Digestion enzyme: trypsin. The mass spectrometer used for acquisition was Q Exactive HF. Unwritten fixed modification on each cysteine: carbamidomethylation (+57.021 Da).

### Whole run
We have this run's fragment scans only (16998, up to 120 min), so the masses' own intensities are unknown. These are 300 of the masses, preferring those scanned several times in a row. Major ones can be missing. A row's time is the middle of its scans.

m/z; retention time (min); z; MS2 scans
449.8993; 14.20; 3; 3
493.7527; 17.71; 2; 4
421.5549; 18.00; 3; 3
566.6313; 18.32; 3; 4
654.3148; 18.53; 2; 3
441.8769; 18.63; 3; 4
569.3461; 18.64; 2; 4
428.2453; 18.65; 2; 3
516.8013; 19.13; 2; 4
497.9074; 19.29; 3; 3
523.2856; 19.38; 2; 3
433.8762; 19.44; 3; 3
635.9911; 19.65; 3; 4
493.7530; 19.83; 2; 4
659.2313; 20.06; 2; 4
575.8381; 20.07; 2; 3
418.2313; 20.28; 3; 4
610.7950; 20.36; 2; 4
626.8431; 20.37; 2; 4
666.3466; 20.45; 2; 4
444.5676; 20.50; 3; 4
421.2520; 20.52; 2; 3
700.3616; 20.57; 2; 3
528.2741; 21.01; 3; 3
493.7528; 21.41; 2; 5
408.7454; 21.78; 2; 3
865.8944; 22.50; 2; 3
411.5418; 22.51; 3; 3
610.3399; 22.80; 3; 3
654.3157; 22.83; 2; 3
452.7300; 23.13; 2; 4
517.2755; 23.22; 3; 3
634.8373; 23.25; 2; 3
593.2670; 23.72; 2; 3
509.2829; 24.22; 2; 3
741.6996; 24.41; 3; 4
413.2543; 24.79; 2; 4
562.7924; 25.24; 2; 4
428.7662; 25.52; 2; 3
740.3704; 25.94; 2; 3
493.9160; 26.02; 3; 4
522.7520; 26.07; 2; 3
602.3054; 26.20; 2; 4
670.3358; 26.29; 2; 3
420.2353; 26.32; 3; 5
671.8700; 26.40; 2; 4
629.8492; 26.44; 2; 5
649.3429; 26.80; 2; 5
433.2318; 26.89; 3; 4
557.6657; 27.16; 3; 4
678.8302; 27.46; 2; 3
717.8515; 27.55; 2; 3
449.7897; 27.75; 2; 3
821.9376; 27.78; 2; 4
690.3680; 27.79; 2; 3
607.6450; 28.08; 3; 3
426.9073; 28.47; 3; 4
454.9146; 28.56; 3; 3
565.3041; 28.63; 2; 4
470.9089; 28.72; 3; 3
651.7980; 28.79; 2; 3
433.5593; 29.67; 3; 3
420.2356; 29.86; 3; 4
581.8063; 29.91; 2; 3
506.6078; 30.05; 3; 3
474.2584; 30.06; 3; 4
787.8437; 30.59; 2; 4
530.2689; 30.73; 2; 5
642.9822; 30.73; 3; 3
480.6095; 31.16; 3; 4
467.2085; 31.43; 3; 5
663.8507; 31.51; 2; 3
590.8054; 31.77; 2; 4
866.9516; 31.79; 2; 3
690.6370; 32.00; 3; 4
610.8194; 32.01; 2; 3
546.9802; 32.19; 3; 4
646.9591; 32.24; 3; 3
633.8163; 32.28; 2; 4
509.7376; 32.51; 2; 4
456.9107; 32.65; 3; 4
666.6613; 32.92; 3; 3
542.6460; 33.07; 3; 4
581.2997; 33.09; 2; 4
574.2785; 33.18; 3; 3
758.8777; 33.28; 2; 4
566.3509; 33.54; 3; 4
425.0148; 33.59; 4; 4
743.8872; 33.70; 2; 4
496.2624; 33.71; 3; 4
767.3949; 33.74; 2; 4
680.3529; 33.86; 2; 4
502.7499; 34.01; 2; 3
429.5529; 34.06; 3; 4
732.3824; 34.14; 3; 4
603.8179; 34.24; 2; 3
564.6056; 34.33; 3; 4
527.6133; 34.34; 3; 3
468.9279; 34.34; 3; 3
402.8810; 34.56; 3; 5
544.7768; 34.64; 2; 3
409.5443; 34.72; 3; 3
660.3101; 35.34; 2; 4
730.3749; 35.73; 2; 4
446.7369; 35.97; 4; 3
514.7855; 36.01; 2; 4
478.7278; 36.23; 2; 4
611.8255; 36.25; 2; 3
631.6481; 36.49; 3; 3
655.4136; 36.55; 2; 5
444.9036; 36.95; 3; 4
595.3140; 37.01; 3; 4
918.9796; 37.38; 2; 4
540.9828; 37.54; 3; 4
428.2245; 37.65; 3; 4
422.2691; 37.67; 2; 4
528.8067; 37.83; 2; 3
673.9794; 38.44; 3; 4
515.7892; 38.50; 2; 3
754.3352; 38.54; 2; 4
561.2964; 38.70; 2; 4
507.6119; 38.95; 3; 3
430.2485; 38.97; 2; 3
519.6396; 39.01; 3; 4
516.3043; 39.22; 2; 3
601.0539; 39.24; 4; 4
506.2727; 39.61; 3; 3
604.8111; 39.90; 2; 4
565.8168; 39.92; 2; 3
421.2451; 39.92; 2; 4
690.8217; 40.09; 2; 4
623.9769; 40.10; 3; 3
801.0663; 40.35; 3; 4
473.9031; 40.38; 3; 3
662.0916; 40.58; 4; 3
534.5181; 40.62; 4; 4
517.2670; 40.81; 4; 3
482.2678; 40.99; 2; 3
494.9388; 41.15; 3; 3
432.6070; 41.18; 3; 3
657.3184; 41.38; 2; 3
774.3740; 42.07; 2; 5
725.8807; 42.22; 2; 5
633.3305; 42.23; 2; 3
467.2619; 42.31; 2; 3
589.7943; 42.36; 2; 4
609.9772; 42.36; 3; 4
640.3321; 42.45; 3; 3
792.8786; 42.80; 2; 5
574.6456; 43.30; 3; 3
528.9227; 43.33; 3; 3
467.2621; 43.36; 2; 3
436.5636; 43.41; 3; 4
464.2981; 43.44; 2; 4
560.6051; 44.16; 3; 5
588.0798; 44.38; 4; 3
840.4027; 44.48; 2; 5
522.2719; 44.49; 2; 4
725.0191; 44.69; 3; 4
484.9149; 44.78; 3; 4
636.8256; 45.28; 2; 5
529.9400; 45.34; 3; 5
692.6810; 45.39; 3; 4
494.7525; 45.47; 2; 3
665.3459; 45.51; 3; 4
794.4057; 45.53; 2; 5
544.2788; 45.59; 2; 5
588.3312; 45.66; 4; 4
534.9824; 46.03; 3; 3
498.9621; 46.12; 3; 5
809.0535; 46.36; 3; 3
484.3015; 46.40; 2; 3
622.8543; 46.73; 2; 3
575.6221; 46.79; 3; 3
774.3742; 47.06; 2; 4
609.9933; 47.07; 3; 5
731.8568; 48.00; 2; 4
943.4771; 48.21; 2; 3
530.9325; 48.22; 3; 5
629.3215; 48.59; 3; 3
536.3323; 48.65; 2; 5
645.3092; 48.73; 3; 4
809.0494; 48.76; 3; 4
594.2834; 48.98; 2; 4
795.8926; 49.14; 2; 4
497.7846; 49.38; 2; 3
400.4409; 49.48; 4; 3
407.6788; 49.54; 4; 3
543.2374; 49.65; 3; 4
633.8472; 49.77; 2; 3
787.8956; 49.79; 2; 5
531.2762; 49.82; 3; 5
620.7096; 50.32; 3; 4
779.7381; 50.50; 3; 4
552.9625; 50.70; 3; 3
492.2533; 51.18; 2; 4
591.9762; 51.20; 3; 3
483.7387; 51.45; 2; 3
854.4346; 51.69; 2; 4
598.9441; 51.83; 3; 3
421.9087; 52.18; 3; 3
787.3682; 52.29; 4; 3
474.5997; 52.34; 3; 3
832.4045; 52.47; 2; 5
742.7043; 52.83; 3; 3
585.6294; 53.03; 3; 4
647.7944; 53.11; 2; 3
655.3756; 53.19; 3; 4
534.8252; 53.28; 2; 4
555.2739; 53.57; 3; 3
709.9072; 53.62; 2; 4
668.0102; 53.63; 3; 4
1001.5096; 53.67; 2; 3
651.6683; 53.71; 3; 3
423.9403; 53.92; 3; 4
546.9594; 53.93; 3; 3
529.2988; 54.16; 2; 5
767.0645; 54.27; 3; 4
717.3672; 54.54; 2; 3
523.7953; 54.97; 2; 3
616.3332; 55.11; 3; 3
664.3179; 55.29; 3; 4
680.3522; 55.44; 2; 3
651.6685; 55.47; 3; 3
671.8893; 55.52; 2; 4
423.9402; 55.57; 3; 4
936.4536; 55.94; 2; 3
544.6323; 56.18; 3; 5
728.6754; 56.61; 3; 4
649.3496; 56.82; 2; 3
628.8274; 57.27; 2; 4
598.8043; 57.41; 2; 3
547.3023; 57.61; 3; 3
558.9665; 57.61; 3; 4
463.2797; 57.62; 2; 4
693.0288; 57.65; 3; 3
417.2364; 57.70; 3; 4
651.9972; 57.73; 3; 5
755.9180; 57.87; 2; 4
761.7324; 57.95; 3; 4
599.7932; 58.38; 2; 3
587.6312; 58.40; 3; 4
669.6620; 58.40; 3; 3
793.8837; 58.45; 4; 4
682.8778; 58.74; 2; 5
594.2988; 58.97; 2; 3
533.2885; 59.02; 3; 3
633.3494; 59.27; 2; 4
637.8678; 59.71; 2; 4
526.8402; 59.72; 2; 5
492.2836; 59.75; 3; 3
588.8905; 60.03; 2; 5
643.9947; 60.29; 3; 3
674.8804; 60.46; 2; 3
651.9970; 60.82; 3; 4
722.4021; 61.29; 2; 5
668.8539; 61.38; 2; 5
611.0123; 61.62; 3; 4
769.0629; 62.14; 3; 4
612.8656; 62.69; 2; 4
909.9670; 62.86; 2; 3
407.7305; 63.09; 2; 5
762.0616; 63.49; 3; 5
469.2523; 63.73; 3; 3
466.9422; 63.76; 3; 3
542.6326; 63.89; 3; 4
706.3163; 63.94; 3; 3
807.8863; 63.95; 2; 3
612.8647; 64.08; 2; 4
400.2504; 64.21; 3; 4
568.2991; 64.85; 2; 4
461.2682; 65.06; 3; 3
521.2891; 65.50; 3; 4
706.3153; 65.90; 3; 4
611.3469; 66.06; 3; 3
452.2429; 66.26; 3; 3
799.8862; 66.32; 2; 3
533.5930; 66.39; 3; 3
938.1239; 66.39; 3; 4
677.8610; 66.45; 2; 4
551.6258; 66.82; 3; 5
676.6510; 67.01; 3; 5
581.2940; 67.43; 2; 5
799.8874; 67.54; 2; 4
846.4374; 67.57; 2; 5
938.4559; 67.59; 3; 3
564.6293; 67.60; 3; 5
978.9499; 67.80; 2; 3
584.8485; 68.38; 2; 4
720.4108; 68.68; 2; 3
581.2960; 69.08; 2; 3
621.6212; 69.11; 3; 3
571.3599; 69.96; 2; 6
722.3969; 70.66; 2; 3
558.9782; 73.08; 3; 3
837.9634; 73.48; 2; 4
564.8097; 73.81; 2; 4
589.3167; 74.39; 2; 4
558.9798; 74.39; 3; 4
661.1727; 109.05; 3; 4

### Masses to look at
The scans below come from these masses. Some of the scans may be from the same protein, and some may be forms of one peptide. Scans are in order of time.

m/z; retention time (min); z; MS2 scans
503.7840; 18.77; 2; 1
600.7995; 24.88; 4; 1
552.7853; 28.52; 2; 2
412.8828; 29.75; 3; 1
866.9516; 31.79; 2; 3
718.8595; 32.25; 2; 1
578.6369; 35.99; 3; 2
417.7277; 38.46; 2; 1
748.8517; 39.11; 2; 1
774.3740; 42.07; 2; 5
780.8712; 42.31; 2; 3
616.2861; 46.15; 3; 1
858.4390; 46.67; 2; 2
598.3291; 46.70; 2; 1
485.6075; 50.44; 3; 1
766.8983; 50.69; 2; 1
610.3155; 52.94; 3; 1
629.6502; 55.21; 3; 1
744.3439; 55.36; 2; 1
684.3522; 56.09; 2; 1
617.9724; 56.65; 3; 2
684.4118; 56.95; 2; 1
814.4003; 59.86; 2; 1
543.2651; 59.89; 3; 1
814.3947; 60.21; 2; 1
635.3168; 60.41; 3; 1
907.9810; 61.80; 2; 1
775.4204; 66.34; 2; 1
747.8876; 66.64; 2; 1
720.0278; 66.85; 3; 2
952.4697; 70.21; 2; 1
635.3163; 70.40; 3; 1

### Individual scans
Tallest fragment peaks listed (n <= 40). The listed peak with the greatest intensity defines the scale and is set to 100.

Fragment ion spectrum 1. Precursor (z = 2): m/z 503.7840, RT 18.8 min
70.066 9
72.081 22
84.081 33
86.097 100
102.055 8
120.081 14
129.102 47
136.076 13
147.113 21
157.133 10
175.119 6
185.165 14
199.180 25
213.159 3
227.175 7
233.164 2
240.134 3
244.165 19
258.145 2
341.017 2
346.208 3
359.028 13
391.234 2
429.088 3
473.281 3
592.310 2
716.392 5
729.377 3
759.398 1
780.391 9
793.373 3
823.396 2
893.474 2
Labelled peaks: y(1) +K (147.113) | y(3) +AQ (346.208) | y(5) +M[Oxidation]V (592.310) | y(7) +ST (780.391) | y(8) +L (893.474) | b(2) +LL (227.175) | y(1)-H2O (129.102) | y(2)-NH3 (258.145) | y(7)-CH4SO (716.392) | a(2) (199.180) | imm(V) (72.081) | imm(K-NH3) (84.081) | imm(L/I) (86.097)
Interpretation: LLSTM[Oxidation]VAQK - very strong, 99%

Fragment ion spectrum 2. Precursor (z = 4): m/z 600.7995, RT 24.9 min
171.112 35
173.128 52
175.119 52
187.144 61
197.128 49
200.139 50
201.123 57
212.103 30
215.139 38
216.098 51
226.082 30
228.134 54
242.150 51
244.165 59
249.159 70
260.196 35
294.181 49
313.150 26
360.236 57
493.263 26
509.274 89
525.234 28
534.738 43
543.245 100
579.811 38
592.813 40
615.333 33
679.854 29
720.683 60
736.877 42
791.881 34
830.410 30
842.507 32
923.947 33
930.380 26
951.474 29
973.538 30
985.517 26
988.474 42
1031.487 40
Labelled peaks: y(1) +R (175.119) | y(3) +KG (360.236) | y(10) 2+ (579.811) | y(11) 2+ +A (615.333) | y(12) 2+ +E (679.854) | y(13) 2+ +N (736.877) | y(17) 2+ (923.947) | y(20) 2+ +SGA (1031.487) | b(3) +AAV (242.150) | int. SGA (216.098) | int. PSGA (313.150)
Interpretation: AAVPSGASTGENEALELRDGDKGR - strong, 90%

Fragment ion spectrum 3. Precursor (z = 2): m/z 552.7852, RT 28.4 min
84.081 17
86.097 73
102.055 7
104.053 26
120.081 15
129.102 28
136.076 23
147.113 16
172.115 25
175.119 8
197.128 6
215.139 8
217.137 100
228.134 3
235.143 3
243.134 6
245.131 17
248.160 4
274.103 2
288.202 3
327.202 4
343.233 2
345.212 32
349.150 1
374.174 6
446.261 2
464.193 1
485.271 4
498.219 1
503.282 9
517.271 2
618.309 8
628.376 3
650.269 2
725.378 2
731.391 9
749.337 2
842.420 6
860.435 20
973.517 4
Labelled peaks: y(1) +K (147.113) | y(2) +T (248.160) | y(3) +P (345.212) | y(4) +T (446.261) | y(5) +G (503.282) | y(6) +D (618.309) | y(7) +L (731.391) | y(8) +E (860.435) | y(9) +L (973.517) | b(2) +ML (245.131) | b(3) +E (374.174) | y(1)-H2O (129.102) | y(3)-H2O (327.202) | y(5)-H2O (485.271) | y(8)-H2O (842.420) | a(2) (217.137) | int. LE-CO (215.139) | int. LE (243.134) | int. DGT (274.103) | imm(K-NH3) (84.081) | imm(L/I) (86.097) | imm(E) (102.055) | imm(M) (104.053)
Interpretation: MLELDGTPTK - very strong, 99%

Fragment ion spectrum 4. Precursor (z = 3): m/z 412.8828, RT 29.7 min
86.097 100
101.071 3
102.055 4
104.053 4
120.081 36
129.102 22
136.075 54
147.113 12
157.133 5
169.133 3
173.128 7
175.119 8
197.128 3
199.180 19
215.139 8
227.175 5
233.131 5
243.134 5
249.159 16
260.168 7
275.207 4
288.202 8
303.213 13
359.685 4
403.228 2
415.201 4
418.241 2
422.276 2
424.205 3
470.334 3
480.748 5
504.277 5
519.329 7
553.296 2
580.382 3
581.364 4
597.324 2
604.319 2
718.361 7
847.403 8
Labelled peaks: y(1) +K (147.113) | y(2) +K (275.207) | y(4) +LM (519.329) | y(4) 2+ (260.168) | b(7) 2+ (415.201) | y(1)-H2O (129.102) | imm(L/I) (86.097) | imm(M) (104.053)
Interpretation: KTSHDM[Oxidation]LMKK picked at isotope +2 - weak, 40%

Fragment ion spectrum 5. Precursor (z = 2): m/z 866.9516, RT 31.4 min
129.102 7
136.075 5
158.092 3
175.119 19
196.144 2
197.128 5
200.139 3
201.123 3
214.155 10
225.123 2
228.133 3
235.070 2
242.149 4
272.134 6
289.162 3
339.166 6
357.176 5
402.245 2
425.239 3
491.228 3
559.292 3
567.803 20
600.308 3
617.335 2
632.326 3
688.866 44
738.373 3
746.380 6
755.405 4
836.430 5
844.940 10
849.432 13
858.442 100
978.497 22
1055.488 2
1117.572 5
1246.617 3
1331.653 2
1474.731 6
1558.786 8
Labelled peaks: y(1) +R (175.119) | y(2) +N (289.162) | y(3) +L (402.245) | y(5) +TN (617.335) | y(8) +PTY (978.497) | y(9) 2+ +R (567.803) | y(10) 2+ +E (632.326) | y(11) 2+ +I (688.866) | y(12) 2+ +D (746.380) | b(2) +QL (242.149) | b(3) +D (357.176) | b(6) +IER (755.405) | b(11) (1331.653) | b(13) +LN (1558.786) | y(1)-NH3 (158.092) | y(2)-NH3 (272.134) | y(5)-NH3 (600.308) | y(9)-NH3 (1117.572) | y(9)-NH3 2+ (559.292) | y(10)-NH3 (1246.617) | y(12)-NH3 (1474.731) | b(2)-NH3 (225.123) | b(3)-H2O (339.166) | b(6)-NH3 (738.373) | a(2) (214.155) | precursor-NH3 2+ (858.442) | int. NL-CO (200.139) | int. NL (228.133) | imm(Y) (136.075)
Interpretation: QLDIERPTYTNLNR - very strong, 99%

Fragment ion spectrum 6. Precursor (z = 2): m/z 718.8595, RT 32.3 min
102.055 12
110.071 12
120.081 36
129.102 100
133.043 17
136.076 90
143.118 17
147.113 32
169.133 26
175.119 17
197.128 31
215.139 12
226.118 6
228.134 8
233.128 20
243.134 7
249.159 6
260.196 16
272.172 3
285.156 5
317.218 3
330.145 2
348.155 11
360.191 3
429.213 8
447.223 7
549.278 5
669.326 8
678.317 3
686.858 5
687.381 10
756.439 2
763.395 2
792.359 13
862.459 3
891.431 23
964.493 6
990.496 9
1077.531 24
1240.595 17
Labelled peaks: y(1) +R (175.119) | y(2) +P (272.172) | y(5) +GGY (549.278) | y(6) +E (678.317) | y(7) +N (792.359) | y(8) +V (891.431) | y(9) +V (990.496) | y(10) +S (1077.531) | y(11) +Y (1240.595) | y(12) 2+ +P (669.326) | b(2) +VP (197.128) | b(3) +Y (360.191) | b(4) +S (447.223) | b(4)-H2O (429.213) | a(2) (169.133) | int. PYS-H2O (330.145) | int. PYS (348.155) | imm(E) (102.055) | imm(Y) (136.076)
Interpretation: VPYSVVNEGGYPR - very strong, 99%

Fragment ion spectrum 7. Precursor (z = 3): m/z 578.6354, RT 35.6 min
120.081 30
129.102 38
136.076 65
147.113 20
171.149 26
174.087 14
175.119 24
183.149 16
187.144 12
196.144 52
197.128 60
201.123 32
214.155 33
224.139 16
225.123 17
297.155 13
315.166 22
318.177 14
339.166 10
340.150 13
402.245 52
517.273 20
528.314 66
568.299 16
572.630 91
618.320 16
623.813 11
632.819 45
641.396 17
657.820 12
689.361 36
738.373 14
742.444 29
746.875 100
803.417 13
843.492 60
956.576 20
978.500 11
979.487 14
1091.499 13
Against scan 5, this peptide measures about 1.00 Da heavier. Shared peaks include scan 5's y(1) and y(3). Shifted by that mass, divided by the ion's charge: that scan's y(5) to 618.320, y(8) to 979.487, y(9) 2+ to 568.299, y(10) 2+ to 632.819, y(11) 2+ to 689.361.
Labelled peaks: y(1) +R (175.119) | y(3) +LN (402.245) | y(4) +N[Deamidated] (517.273) | y(5) +T (618.320) | y(8) +PTY (979.487) | y(9) 2+ +R (568.299) | y(10) 2+ +E (632.819) | y(11) 2+ +I (689.361) | y(12) 2+ +D (746.875) | y(13) 2+ +L (803.417) | y(10)-H2O 2+ (623.813) | b(2)-H2O (224.139) | b(2)-NH3 (225.123) | b(3)-H2O (339.166) | b(3)-NH3 (340.150) | b(6)-NH3 (738.373) | b(11)-H2O 2+ (657.820) | a(2) (214.155) | precursor-H2O 3+ (572.630) | imm(Y) (136.076)
Interpretation: QLDIERPTYTN[Deamidated]LNR - very strong, 98%

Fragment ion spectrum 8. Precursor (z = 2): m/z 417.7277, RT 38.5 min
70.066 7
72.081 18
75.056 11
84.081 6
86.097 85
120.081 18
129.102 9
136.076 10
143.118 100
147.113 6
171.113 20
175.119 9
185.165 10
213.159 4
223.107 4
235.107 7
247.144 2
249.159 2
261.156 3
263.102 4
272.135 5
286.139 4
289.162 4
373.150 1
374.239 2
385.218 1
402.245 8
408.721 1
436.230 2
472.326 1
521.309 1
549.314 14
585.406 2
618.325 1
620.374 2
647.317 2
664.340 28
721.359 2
Labelled peaks: y(1) +R (175.119) | y(2) +N (289.162) | y(3) +I (402.245) | y(4) +F (549.314) | y(5) +D (664.340) | y(6) +G (721.359) | b(2) +LG (171.113) | b(3) +D (286.139) | y(2)-NH3 (272.135) | y(3)-NH3 (385.218) | y(5)-NH3 (647.317) | a(2) (143.118) | precursor-H2O 2+ (408.721) | int. DF-CO (235.107) | int. DF (263.102) | imm(L/I) (86.097) | imm(F) (120.081)
Interpretation: LGDFINR - strong, 85% / GIDFINR - very weak, 15%

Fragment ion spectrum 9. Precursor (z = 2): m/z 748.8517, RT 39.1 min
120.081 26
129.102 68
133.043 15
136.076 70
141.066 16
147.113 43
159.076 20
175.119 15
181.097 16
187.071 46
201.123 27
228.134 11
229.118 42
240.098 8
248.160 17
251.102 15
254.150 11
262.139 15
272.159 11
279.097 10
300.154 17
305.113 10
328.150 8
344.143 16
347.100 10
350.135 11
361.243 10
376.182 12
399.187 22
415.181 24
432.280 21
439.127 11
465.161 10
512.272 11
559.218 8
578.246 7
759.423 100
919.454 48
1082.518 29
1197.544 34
Labelled peaks: y(1) +K (147.113) | y(2) +T (248.160) | y(3) +L (361.243) | y(4) +A (432.280) | y(7) +PTE (759.423) | y(8) +C (919.454) | y(9) +Y (1082.518) | y(10) +D (1197.544) | b(2) +AD (187.071) | b(3) +I (300.154) | b(4) +D (415.181) | b(5) +Y (578.246) | y(1)-H2O (129.102) | a(2) (159.076) | a(3) (272.159) | int. DI-CO (201.123) | int. DI (229.118) | int. DY-CO (251.102) | int. DY (279.097) | int. PTE (328.150) | int. DID (344.143) | int. PTEA (399.187) | int. DYC (439.127) | int. PTEAL (512.272) | imm(C(cam)) (133.043) | imm(Y) (136.076)
Interpretation: ADIDYCPTEALTK - moderate, 75%

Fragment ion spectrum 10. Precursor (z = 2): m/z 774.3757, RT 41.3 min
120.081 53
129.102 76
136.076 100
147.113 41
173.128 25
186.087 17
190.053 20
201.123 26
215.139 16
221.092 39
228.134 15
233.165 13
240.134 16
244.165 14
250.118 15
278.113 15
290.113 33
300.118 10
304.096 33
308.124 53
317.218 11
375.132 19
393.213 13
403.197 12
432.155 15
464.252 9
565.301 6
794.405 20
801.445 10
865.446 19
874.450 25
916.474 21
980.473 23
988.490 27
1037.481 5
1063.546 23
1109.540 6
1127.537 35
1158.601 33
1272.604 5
Labelled peaks: y(1) +K (147.113) | y(4) +MVS (464.252) | y(5) +T (565.301) | y(7) +TQ (794.405) | y(8) +A (865.446) | y(9) +D (980.473) | y(10) +F (1127.537) | b(2) +YG (221.092) | b(3) +S (308.124) | y(1)-H2O (129.102) | b(3)-H2O (290.113) | b(4)-H2O (403.197) | int. SL-CO (173.128) | int. SL (201.123) | imm(F) (120.081) | imm(Y) (136.076)
Interpretation: YGSLFDATQTMVSK - very strong, 99%

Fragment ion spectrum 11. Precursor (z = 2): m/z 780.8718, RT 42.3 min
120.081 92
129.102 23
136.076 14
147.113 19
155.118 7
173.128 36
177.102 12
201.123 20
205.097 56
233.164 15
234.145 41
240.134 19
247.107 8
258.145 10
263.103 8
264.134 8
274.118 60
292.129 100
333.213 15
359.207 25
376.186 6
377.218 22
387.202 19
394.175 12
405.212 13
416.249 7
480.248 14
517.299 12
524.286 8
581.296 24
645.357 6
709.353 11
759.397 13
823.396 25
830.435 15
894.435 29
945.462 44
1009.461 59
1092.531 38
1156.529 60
Labelled peaks: y(1) +K (147.113) | y(2) +S (234.145) | y(3) +V (333.213) | y(4) +M[Oxidation] (480.248) | y(5) +T (581.296) | y(6) +Q (709.353) | y(7) +N (823.396) | y(8) +A (894.435) | y(9) +D (1009.461) | y(10) +F (1156.529) | b(2) +FG (205.097) | b(3) +S (292.129) | b(4) +L (405.212) | y(1)-H2O (129.102) | y(4)-CH4SO (416.249) | y(5)-CH4SO (517.299) | y(6)-CH4SO (645.357) | y(7)-CH4SO (759.397) | y(8)-CH4SO (830.435) | y(9)-CH4SO (945.462) | y(10)-CH4SO (1092.531) | b(3)-H2O (274.118) | b(4)-H2O (387.202) | a(2) (177.102) | a(3) (264.134) | a(4) (377.218) | int. SL-CO (173.128) | int. SL (201.123) | int. GSL-H2O (240.134) | int. GSL (258.145) | int. FD (263.103) | int. LFD (376.186) | imm(F) (120.081)
Interpretation: FGSLFDANQTM[Oxidation]VSK - very strong, 99%

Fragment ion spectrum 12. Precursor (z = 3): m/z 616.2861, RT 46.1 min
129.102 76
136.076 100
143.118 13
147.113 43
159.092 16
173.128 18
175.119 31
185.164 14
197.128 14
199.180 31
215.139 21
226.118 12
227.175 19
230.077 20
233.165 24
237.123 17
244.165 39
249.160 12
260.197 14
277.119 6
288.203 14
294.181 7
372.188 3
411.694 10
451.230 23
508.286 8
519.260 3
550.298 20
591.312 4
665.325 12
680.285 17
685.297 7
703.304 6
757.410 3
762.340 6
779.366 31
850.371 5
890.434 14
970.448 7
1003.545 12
Labelled peaks: y(1) +R (175.119) | b(5) (703.304) | y(14)-H2O 2+ (850.371) | b(5)-H2O (685.297) | imm(Y) (136.076)
Interpretation: KYYTM[Oxidation]VIN[Deamidated]PEGENDR picked at isotope +1 - very weak, 25% / KYYTM[Oxidation]VINPEGENDR picked at isotope +2 - very weak, 10% / KYYTM[Oxidation]VINPEGEN[Deamidated]DR picked at isotope +1 - very weak, 5%

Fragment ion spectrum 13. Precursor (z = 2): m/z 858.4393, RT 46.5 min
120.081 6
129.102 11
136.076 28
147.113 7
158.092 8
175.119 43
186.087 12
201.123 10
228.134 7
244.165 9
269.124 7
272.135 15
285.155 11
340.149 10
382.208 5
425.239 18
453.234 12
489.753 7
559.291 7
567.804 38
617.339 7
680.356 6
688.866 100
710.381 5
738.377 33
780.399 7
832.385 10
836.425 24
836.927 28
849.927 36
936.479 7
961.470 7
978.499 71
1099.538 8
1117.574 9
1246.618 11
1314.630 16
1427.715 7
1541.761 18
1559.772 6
Relative to scan 5, this peptide measures about 17.02 Da lighter. The peaks in common include that scan's y(1), y(5), y(8), y(9) 2+ and y(11) 2+. Shifted by that mass: scan 5's b(3) to 340.149, b(6) to 738.377, b(11) to 1314.630, b(13) to 1541.761.
Labelled peaks: y(1) +R (175.119) | y(5) (617.339) | y(6) +Y (780.399) | y(8) +PT (978.499) | y(8) 2+ (489.753) | y(9) 2+ +R (567.804) | y(11) 2+ +IE (688.866) | b(3) +[Gln->pyro-Glu]-QLD (340.149) | b(4) +I (453.234) | b(6) +ER (738.377) | b(8) +PT (936.479) | b(9) +Y (1099.538) | b(11) +TN (1314.630) | b(12) +L (1427.715) | b(13) +N (1541.761) | y(1)-NH3 (158.092) | y(2)-NH3 (272.135) | y(8)-NH3 (961.470) | y(9)-NH3 (1117.574) | y(9)-NH3 2+ (559.291) | y(10)-NH3 (1246.618) | y(11)-NH3 2+ (680.356) | a(4) (425.239) | a(6) (710.381) | precursor-NH3 2+ (849.927) | int. NL (228.134) | imm(Y) (136.076)
Interpretation: [Gln->pyro-Glu]-QLDIERPTYTNLNR - very strong, 99%

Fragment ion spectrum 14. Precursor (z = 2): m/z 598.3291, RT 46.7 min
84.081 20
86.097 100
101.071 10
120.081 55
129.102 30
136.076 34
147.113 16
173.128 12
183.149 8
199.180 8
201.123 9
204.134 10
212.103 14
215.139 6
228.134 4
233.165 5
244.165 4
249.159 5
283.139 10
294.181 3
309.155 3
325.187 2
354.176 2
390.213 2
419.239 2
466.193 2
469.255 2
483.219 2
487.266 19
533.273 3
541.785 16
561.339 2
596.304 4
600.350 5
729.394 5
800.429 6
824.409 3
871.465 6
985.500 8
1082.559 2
Labelled peaks: y(1) +K (147.113) | y(2) +G (204.134) | y(3) +W (390.213) | y(4) +P (487.266) | y(5) +L (600.350) | y(6) +E (729.394) | y(7) +A (800.429) | y(8) +A (871.465) | y(9) +N (985.500) | y(10) +P (1082.559) | y(10) 2+ (541.785) | b(3) +IPN (325.187) | b(6) +AAE (596.304) | y(1)-H2O (129.102) | y(4)-H2O (469.255) | y(10)-NH3 2+ (533.273) | a(2) (183.149) | int. PN (212.103) | int. PNA (283.139) | int. PNAA (354.176) | int. PNAAE (483.219) | imm(K-NH3) (84.081) | imm(L/I) (86.097)
Interpretation: IPNAAELPWGK - very strong, 99%

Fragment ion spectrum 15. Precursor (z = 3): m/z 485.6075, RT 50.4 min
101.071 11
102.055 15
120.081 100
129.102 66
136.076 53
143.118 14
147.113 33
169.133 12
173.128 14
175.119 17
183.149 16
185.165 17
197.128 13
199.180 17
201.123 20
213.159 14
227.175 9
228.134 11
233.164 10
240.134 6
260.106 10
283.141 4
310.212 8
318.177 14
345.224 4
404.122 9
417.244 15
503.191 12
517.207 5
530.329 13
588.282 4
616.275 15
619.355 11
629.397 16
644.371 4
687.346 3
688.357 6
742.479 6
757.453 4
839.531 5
Labelled peaks: y(1) +K (147.113) | y(3) +GN (318.177) | y(4) +V (417.244) | y(5) +L (530.329) | y(6) +V (629.397) | y(7) +I (742.479) | y(8) +P (839.531) | b(2) +VC (260.106) | b(4) +EN (503.191) | b(5) +I (616.275) | y(1)-H2O (129.102) | a(5) (588.282) | int. PIV (310.212) | int. CEN (404.122) | int. CENI (517.207) | imm(E) (102.055)
Interpretation: VCENIPIVLVGNK - very strong, 99%

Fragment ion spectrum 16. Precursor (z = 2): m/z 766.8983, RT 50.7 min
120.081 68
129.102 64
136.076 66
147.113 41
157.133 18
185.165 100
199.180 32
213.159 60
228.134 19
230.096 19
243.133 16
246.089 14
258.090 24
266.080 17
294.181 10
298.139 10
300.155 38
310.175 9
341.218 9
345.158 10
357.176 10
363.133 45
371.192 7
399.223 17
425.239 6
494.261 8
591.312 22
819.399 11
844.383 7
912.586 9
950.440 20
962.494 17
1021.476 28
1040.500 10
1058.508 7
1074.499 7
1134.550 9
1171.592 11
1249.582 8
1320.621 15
Labelled peaks: y(1) +K (147.113) | y(2) +F (294.181) | y(4) +EA (494.261) | y(5) +P (591.312) | y(7) +NN (819.399) | y(8) +M (950.440) | y(9) +A (1021.476) | y(10) +L (1134.550) | y(11) +D (1249.582) | y(12) +A (1320.621) | b(2) +VL (213.159) | b(4) +AD (399.223) | y(1)-H2O (129.102) | a(2) (185.165) | int. MN (246.089) | int. PEA (298.139) | int. LAD (300.155) | int. ADLA (371.192) | imm(F) (120.081)
Interpretation: VLADLAMNNPEAFK - strong, 90%

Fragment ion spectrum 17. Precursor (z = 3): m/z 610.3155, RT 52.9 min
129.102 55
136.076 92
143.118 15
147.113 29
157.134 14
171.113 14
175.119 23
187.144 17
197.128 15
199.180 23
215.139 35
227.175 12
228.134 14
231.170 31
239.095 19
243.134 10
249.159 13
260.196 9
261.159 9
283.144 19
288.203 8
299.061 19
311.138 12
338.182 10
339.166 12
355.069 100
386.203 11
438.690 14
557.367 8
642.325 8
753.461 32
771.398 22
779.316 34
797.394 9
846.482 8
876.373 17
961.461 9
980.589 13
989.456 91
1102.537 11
Labelled peaks: y(1) +R (175.119) | y(2) +L (288.203) | y(6) (771.398) | y(6) 2+ (386.203) | imm(Y) (136.076)
Interpretation: YGGNLPDAVGIPEEQLR picked at isotope +1 - weak, 55%

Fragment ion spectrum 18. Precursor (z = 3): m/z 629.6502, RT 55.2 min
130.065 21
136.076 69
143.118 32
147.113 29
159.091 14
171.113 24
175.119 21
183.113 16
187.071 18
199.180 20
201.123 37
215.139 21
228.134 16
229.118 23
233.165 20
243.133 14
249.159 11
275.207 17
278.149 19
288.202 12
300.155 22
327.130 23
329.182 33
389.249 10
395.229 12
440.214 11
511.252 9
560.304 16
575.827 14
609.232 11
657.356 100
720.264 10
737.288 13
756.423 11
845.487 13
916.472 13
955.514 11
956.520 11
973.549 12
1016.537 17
Labelled peaks: y(1) +K (147.113) | y(6) (560.304) | y(7) +P (657.356) | y(7) 2+ (329.182) | y(8) +V (756.423) | y(12) 2+ (575.827) | b(5) (609.232) | b(6) +Q (737.288) | y(2)-NH3 (201.123) | b(6)-NH3 (720.264) | int. GI-CO (143.118) | int. GI (171.113) | int. IN[Deamidated] (229.118) | int. DLA (300.155) | int. PGGD (327.130) | int. PPTV (395.229) | int. PGGDL (440.214) | int. PGGDLA (511.252) | imm(Y) (136.076)
Interpretation: CGIN[Deamidated]YQPPTVVPGGDLAK - strong, 85%

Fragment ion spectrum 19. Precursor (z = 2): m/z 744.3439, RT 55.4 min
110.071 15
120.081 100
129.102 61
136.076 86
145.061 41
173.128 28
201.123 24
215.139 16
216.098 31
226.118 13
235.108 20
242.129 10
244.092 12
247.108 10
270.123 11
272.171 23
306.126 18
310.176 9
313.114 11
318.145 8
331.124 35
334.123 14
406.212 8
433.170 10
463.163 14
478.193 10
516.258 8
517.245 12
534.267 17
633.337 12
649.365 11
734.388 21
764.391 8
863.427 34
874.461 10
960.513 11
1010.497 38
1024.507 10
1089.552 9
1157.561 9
Labelled peaks: y(3) +QMK (406.212) | y(4) +Q (534.267) | y(5) +V (633.337) | y(6) +T (734.388) | y(7) +E (863.427) | y(8) +F (1010.497) | y(9) +F (1157.561) | b(2) +SG (145.061) | b(3) +A (216.098) | b(4) +D (331.124) | b(5) +F (478.193) | y(1)-H2O (129.102) | y(4)-H2O (516.258) | y(4)-NH3 (517.245) | b(4)-H2O (313.114) | int. TV-CO (173.128) | int. TV (201.123) | int. GAD (244.092) | imm(F) (120.081)
Interpretation: SGADFFETVQQMK - very strong, 99%

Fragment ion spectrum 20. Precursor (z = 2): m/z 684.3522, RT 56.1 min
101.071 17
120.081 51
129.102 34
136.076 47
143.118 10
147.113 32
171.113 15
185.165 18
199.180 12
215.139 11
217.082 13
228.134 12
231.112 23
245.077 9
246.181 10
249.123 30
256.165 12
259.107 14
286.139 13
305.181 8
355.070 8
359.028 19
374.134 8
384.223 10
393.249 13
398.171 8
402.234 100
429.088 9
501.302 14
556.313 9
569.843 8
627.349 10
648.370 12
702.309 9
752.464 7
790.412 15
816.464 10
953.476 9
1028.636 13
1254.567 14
Labelled peaks: y(1) +K (147.113) | y(3) +GT (305.181) | y(4) +P (402.234) | y(5) +V (501.302) | y(6) +F (648.370) | y(1)-H2O (129.102) | y(4)-H2O (384.223) | b(2)-H2O (259.107) | b(3)-H2O (374.134) | b(6)-H2O (702.309) | a(2) (249.123) | int. DT (217.082) | int. NL (228.134) | imm(F) (120.081)
Interpretation: EFDTNLFVPGTK - strong, 90%

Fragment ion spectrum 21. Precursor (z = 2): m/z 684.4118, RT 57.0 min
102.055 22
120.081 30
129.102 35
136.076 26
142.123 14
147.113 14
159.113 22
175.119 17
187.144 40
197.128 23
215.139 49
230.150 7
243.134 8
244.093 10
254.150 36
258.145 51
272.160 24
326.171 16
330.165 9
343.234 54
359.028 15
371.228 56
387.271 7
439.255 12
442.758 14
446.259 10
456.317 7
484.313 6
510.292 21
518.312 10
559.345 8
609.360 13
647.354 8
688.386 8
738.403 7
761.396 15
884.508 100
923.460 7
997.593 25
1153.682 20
Labelled peaks: y(1) +K (147.113) | y(4) +AVE (446.259) | y(5) +L (559.345) | y(6) +E (688.386) | y(8) +PV (884.508) | y(8) 2+ (442.758) | y(9) +I (997.593) | y(11) +GV (1153.682) | b(2) +IT (215.139) | b(3) +G (272.160) | b(4) +V (371.228) | b(5) +I (484.313) | y(1)-H2O (129.102) | y(2)-H2O (258.145) | b(2)-H2O (197.128) | b(3)-H2O (254.150) | a(2) (187.144) | a(4) (343.234) | a(5) (456.317) | int. EL (243.134) | int. PVE (326.171) | int. IPVE (439.255) | int. PVELA (510.292) | int. PVELAV (609.360) | imm(E) (102.055)
Interpretation: ITGVIPVELAVEK - very strong, 99%

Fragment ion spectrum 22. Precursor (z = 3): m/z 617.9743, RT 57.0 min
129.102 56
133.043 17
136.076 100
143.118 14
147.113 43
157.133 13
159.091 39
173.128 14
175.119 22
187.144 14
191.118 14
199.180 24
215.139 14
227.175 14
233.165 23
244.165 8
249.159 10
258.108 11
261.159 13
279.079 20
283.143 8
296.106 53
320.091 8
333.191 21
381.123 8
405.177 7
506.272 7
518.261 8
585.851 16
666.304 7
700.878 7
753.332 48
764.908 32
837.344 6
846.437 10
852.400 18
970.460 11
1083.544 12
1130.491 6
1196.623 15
Labelled peaks: y(1) +K (147.113) | y(2) +W (333.191) | y(10) 2+ (585.851) | y(12) 2+ +DD (700.878) | y(14) 2+ +GA (764.908) | y(15) 2+ +Y (846.437) | b(3) +CYG (381.123) | y(1)-H2O (129.102) | a(1) (133.043) | a(2) (296.106) | int. IL-CO (199.180) | int. IL (227.175) | imm(Y) (136.076) | imm(W) (159.091)
Interpretation: CYGADDVREGVAILWK - strong, 90%

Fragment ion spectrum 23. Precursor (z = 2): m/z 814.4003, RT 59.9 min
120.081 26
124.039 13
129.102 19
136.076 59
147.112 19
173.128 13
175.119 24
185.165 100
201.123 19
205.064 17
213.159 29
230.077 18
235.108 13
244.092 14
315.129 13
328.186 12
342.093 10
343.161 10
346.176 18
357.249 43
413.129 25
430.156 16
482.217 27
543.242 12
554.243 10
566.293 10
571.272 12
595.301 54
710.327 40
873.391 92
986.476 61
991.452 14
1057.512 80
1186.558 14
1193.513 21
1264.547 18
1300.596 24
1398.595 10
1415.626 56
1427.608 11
Labelled peaks: y(1) +R (175.119) | y(3) +CF (482.217) | y(4) +I (595.301) | y(5) +D (710.327) | y(6) +Y (873.391) | y(7) +L (986.476) | y(8) +A (1057.512) | y(9) +E (1186.558) | y(10) +N (1300.596) | y(11) +D (1415.626) | b(2) +VI (213.159) | b(3) +D (328.186) | b(5) +NE (571.272) | y(11)-NH3 (1398.595) | b(5)-NH3 (554.243) | a(2) (185.165) | int. DN (230.077) | int. NE (244.092) | int. NEA (315.129) | int. IDN (343.161) | int. DNEA (430.156) | imm(F) (120.081) | imm(Y) (136.076)
Interpretation: VIDNEALYDICFR - weak, 45% / VLDNEALYDICFR - weak, 45%

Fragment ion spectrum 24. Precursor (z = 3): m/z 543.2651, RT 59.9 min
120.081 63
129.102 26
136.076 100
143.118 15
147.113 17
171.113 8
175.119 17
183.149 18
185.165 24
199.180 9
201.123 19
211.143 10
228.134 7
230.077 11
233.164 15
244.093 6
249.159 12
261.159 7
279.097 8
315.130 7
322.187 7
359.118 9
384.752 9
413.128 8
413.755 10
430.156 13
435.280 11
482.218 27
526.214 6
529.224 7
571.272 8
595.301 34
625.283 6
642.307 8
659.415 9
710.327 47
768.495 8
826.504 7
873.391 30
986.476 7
Labelled peaks: y(1) +R (175.119) | y(2) +F (322.187) | y(3) +C (482.218) | y(4) +I (595.301) | y(5) +D (710.327) | y(6) +Y (873.391) | y(7) +L (986.476) | b(5) (571.272) | b(6) +A (642.307) | b(6)-NH3 (625.283) | a(2) (185.165) | int. DN (230.077) | int. NE (244.093) | int. YD (279.097) | int. NEA (315.130) | int. DNE (359.118) | int. DNEA (430.156) | imm(F) (120.081) | imm(Y) (136.076)
Interpretation: VIDNEALYDICFR - weak, 50% / VLDNEALYDICFR - weak, 50%

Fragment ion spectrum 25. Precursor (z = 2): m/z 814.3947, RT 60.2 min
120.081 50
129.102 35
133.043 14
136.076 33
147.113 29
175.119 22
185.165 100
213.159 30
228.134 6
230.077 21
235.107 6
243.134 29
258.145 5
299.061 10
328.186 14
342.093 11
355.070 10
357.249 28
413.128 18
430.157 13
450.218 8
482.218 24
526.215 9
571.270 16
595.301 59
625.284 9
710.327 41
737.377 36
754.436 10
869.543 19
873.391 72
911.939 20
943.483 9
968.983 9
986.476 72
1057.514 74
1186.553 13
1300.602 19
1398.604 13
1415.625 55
Labelled peaks: y(1) +R (175.119) | y(3) +CF (482.218) | y(4) +I (595.301) | y(5) +D (710.327) | y(6) +Y (873.391) | y(7) +L (986.476) | y(8) +A (1057.514) | y(9) +E (1186.553) | y(10) +N (1300.602) | y(11) +D (1415.625) | b(2) +VI (213.159) | b(3) +D (328.186) | b(5) +NE (571.270) | y(11)-NH3 (1398.604) | b(6)-NH3 (625.284) | b(7)-H2O (737.377) | a(2) (185.165) | int. DN (230.077) | int. DNEA (430.157) | imm(F) (120.081) | imm(C(cam)) (133.043) | imm(Y) (136.076)
Interpretation: VIDNEALYDICFR - weak, 50% / VLDNEALYDICFR - weak, 50%

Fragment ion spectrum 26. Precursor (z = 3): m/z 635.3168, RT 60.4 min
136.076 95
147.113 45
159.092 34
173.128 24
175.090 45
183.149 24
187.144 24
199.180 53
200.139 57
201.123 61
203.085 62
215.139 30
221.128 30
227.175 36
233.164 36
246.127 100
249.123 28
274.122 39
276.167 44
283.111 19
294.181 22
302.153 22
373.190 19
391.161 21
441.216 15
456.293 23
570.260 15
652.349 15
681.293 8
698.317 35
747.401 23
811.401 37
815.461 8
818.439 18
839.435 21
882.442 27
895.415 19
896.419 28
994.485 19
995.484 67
Labelled peaks: y(1) +K (147.113) | y(2) +F (294.181) | y(3) +M[Oxidation] (441.216) | y(4) +E (570.260) | y(5) +Q (698.317) | y(6) +I (811.401) | y(7) +A (882.442) | b(2) +MA (203.085) | b(3) +V (302.153) | y(5)-NH3 (681.293) | y(6)-CH4SO (747.401) | y(7)-CH4SO (818.439) | a(2) (175.090)
Interpretation: MAVTFIGNSTAIQEM[Oxidation]FK - very strong, 99%

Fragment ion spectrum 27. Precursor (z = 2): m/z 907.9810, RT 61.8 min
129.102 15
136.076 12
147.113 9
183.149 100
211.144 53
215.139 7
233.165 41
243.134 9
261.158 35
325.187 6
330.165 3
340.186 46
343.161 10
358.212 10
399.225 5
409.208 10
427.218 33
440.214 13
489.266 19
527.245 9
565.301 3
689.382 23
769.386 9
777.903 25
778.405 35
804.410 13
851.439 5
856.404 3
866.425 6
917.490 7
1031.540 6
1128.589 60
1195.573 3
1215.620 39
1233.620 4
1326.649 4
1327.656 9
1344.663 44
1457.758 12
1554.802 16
Labelled peaks: y(1) +K (147.113) | y(4) +EVN (489.266) | y(6) +SI (689.382) | y(7) +D (804.410) | y(8) +I (917.490) | y(9) +N (1031.540) | y(10) +P (1128.589) | y(11) +S (1215.620) | y(12) +E (1344.663) | y(13) +I (1457.758) | y(14) 2+ +P (777.903) | y(15) 2+ +F (851.439) | b(2) +IF (261.158) | b(3) +P (358.212) | b(14) (1554.802) | y(1)-H2O (129.102) | y(12)-H2O (1326.649) | y(14)-NH3 2+ (769.386) | a(2) (233.165) | int. PI-CO (183.149) | int. PI (211.144) | int. IE-CO (215.139) | int. IE (243.134) | int. PNI (325.187) | int. IES (330.165) | int. PIE (340.186) | int. NID (343.161) | int. PIES (427.218) | int. PNID (440.214) | int. PNIDS (527.245) | y(14) 2+ M+1 (778.405)
Interpretation: IFPIESPNIDSIEVNK - very strong, 99%

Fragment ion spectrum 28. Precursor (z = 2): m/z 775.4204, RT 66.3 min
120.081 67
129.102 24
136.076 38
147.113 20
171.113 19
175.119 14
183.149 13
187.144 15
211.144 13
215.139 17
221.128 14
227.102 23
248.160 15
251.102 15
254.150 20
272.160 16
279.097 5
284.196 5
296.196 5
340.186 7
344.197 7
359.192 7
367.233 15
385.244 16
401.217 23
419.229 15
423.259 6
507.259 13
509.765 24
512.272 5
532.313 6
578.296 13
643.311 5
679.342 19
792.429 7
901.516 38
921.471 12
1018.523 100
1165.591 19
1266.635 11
Labelled peaks: y(1) +K (147.113) | y(2) +T (248.160) | y(4) +MQ (507.259) | y(5) +A (578.296) | y(6) +T (679.342) | y(7) +I (792.429) | y(8) +E (921.471) | y(9) +P (1018.523) | y(9) 2+ (509.765) | y(10) +F (1165.591) | y(11) +T (1266.635) | b(2) +LG (171.113) | b(3) +I (284.196) | b(4) +T (385.244) | b(5) +F (532.313) | y(1)-H2O (129.102) | y(3)-NH3 (359.192) | b(4)-H2O (367.233) | int. IT-CO (187.144) | int. IT (215.139) | int. PE (227.102) | int. GIT-H2O (254.150) | int. GIT (272.160) | int. PEI (340.186) | int. GITF (419.229) | int. PEITA (512.272) | int. PEITAM (643.311) | imm(F) (120.081)
Interpretation: LGITFPEITAMQTK - very strong, 99%

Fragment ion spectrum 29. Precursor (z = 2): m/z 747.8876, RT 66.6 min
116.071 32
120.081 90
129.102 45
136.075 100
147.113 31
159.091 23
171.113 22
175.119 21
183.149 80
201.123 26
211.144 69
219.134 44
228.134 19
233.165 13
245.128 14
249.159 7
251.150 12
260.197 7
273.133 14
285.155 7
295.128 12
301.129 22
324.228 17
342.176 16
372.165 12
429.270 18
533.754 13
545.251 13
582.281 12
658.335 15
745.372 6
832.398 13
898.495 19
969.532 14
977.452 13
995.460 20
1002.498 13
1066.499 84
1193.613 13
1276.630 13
Labelled peaks: y(2) +IS (219.134) | y(4) +PI (429.270) | b(2) +IH (251.150) | b(4) +FM[Oxidation] (545.251) | b(5) +L (658.335) | b(6) +S (745.372) | b(7) +S (832.398) | b(8) +Y (995.460) | b(9) +A (1066.499) | b(9) 2+ (533.754) | b(10) 2+ +P (582.281) | b(11) +I (1276.630) | y(2)-H2O (201.123) | b(8)-H2O (977.452) | b(9)-CH4SO (1002.498) | int. PI-CO (183.149) | int. PI (211.144) | int. PII (324.228) | imm(F) (120.081) | imm(Y) (136.075)
Interpretation: IHFM[Oxidation]LSSYAPIIS - very strong, 99%

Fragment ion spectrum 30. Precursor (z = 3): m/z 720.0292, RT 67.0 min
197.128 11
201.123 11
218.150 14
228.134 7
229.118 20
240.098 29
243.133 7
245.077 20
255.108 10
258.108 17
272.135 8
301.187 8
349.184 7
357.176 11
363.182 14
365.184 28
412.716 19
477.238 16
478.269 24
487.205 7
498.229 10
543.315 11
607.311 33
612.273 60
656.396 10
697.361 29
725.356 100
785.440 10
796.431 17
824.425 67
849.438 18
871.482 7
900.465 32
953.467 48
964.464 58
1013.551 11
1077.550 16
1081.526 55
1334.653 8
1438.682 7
Labelled peaks: b(7) (796.431)
Interpretation: AKPEEQIKPEEEPRSNM[Oxidation]K picked at isotope +2 - very weak, 25% / TTPSYVAFTDTDRLIGDSAK - very weak, 5%

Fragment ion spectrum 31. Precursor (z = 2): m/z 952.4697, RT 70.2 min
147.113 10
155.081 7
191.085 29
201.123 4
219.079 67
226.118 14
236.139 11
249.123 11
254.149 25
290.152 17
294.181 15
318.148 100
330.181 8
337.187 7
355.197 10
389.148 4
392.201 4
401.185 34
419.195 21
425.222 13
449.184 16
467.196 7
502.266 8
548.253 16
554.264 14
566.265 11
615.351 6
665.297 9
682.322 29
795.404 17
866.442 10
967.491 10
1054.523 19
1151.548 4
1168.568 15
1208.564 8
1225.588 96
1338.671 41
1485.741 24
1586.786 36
Labelled peaks: y(1) +K (147.113) | y(2) +F (294.181) | y(3) +M (425.222) | y(4) +E (554.264) | y(5) +Q (682.322) | y(6) +I (795.404) | y(7) +A (866.442) | y(8) +T (967.491) | y(9) +S (1054.523) | y(10) +N (1168.568) | y(11) +G (1225.588) | y(12) +I (1338.671) | y(13) +F (1485.741) | y(14) +T (1586.786) | b(2) +MS (219.079) | b(3) +V (318.148) | b(4) +T (419.195) | b(5) +F (566.265) | y(5)-NH3 (665.297) | y(10)-NH3 (1151.548) | y(11)-NH3 (1208.564) | b(4)-H2O (401.185) | b(5)-H2O (548.253) | a(2) (191.085) | a(3) (290.152) | int. VT (201.123) | int. TF (249.123) | int. QEM (389.148)
Interpretation: MSVTFIGNSTAIQEMFK - moderate, 65% / M[Oxidation]AVTFIGNSTAIQEMFK - very weak, 25%

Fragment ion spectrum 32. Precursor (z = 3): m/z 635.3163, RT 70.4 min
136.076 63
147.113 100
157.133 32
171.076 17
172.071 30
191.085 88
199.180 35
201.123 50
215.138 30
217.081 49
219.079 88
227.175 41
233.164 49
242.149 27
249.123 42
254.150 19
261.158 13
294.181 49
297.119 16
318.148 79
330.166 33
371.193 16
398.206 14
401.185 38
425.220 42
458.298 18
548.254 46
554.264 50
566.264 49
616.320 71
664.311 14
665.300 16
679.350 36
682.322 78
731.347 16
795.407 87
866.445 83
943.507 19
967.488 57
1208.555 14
Labelled peaks: y(1) +K (147.113) | y(2) +F (294.181) | y(3) +M (425.220) | y(4) +E (554.264) | y(5) +Q (682.322) | y(6) +I (795.407) | y(6) 2+ (398.206) | y(7) +A (866.445) | y(8) +T (967.488) | b(2) +MS (219.079) | b(3) +V (318.148) | b(5) +TF (566.264) | b(6) +I (679.350) | y(5)-H2O (664.311) | y(5)-NH3 (665.300) | y(11)-NH3 (1208.555) | b(4)-H2O (401.185) | b(5)-H2O (548.254) | a(2) (191.085) | int. GN (172.071) | int. VT (201.123) | int. FI-CO (233.164) | int. IQ (242.149) | int. TF (249.123) | int. FI (261.158) | int. IQE (371.193)
Interpretation: MSVTFIGNSTAIQEMFK - weak, 60% / M[Oxidation]AVTFIGNSTAIQEMFK - very weak, 25%

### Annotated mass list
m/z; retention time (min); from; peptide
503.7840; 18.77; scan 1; LLSTM[Oxidation]VAQK
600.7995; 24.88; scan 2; AAVPSGASTGENEALELRDGDKGR
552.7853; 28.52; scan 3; MLELDGTPTK
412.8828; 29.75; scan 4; KTSHDM[Oxidation]LMKK picked at isotope +2 (only a guess)
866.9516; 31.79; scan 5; QLDIERPTYTNLNR
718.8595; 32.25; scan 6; VPYSVVNEGGYPR
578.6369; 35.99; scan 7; QLDIERPTYTN[Deamidated]LNR
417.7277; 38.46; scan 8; LGDFINR
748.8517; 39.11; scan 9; ADIDYCPTEALTK (uncertain)
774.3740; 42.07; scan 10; YGSLFDATQTMVSK
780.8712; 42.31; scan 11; FGSLFDANQTM[Oxidation]VSK
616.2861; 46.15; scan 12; KYYTM[Oxidation]VIN[Deamidated]PEGENDR picked at isotope +1 (only a guess)
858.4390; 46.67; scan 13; [Gln->pyro-Glu]-QLDIERPTYTNLNR
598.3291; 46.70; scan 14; IPNAAELPWGK
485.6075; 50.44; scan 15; VCENIPIVLVGNK
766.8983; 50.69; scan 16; VLADLAMNNPEAFK
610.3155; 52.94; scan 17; YGGNLPDAVGIPEEQLR picked at isotope +1 (uncertain)
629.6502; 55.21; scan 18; CGIN[Deamidated]YQPPTVVPGGDLAK
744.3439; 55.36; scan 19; SGADFFETVQQMK
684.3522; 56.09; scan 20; EFDTNLFVPGTK
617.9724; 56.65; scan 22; CYGADDVREGVAILWK
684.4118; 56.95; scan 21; ITGVIPVELAVEK
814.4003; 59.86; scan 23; VIDNEALYDICFR (I or L uncertain)
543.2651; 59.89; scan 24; VIDNEALYDICFR (I or L uncertain)
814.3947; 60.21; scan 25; VIDNEALYDICFR (I or L uncertain)
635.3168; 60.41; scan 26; MAVTFIGNSTAIQEM[Oxidation]FK
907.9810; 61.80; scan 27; IFPIESPNIDSIEVNK
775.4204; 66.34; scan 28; LGITFPEITAMQTK
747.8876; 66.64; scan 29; IHFM[Oxidation]LSSYAPIIS
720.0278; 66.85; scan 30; AKPEEQIKPEEEPRSNM[Oxidation]K picked at isotope +2 (only a guess)
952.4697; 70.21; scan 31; MSVTFIGNSTAIQEMFK (uncertain)
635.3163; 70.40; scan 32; MSVTFIGNSTAIQEMFK (uncertain)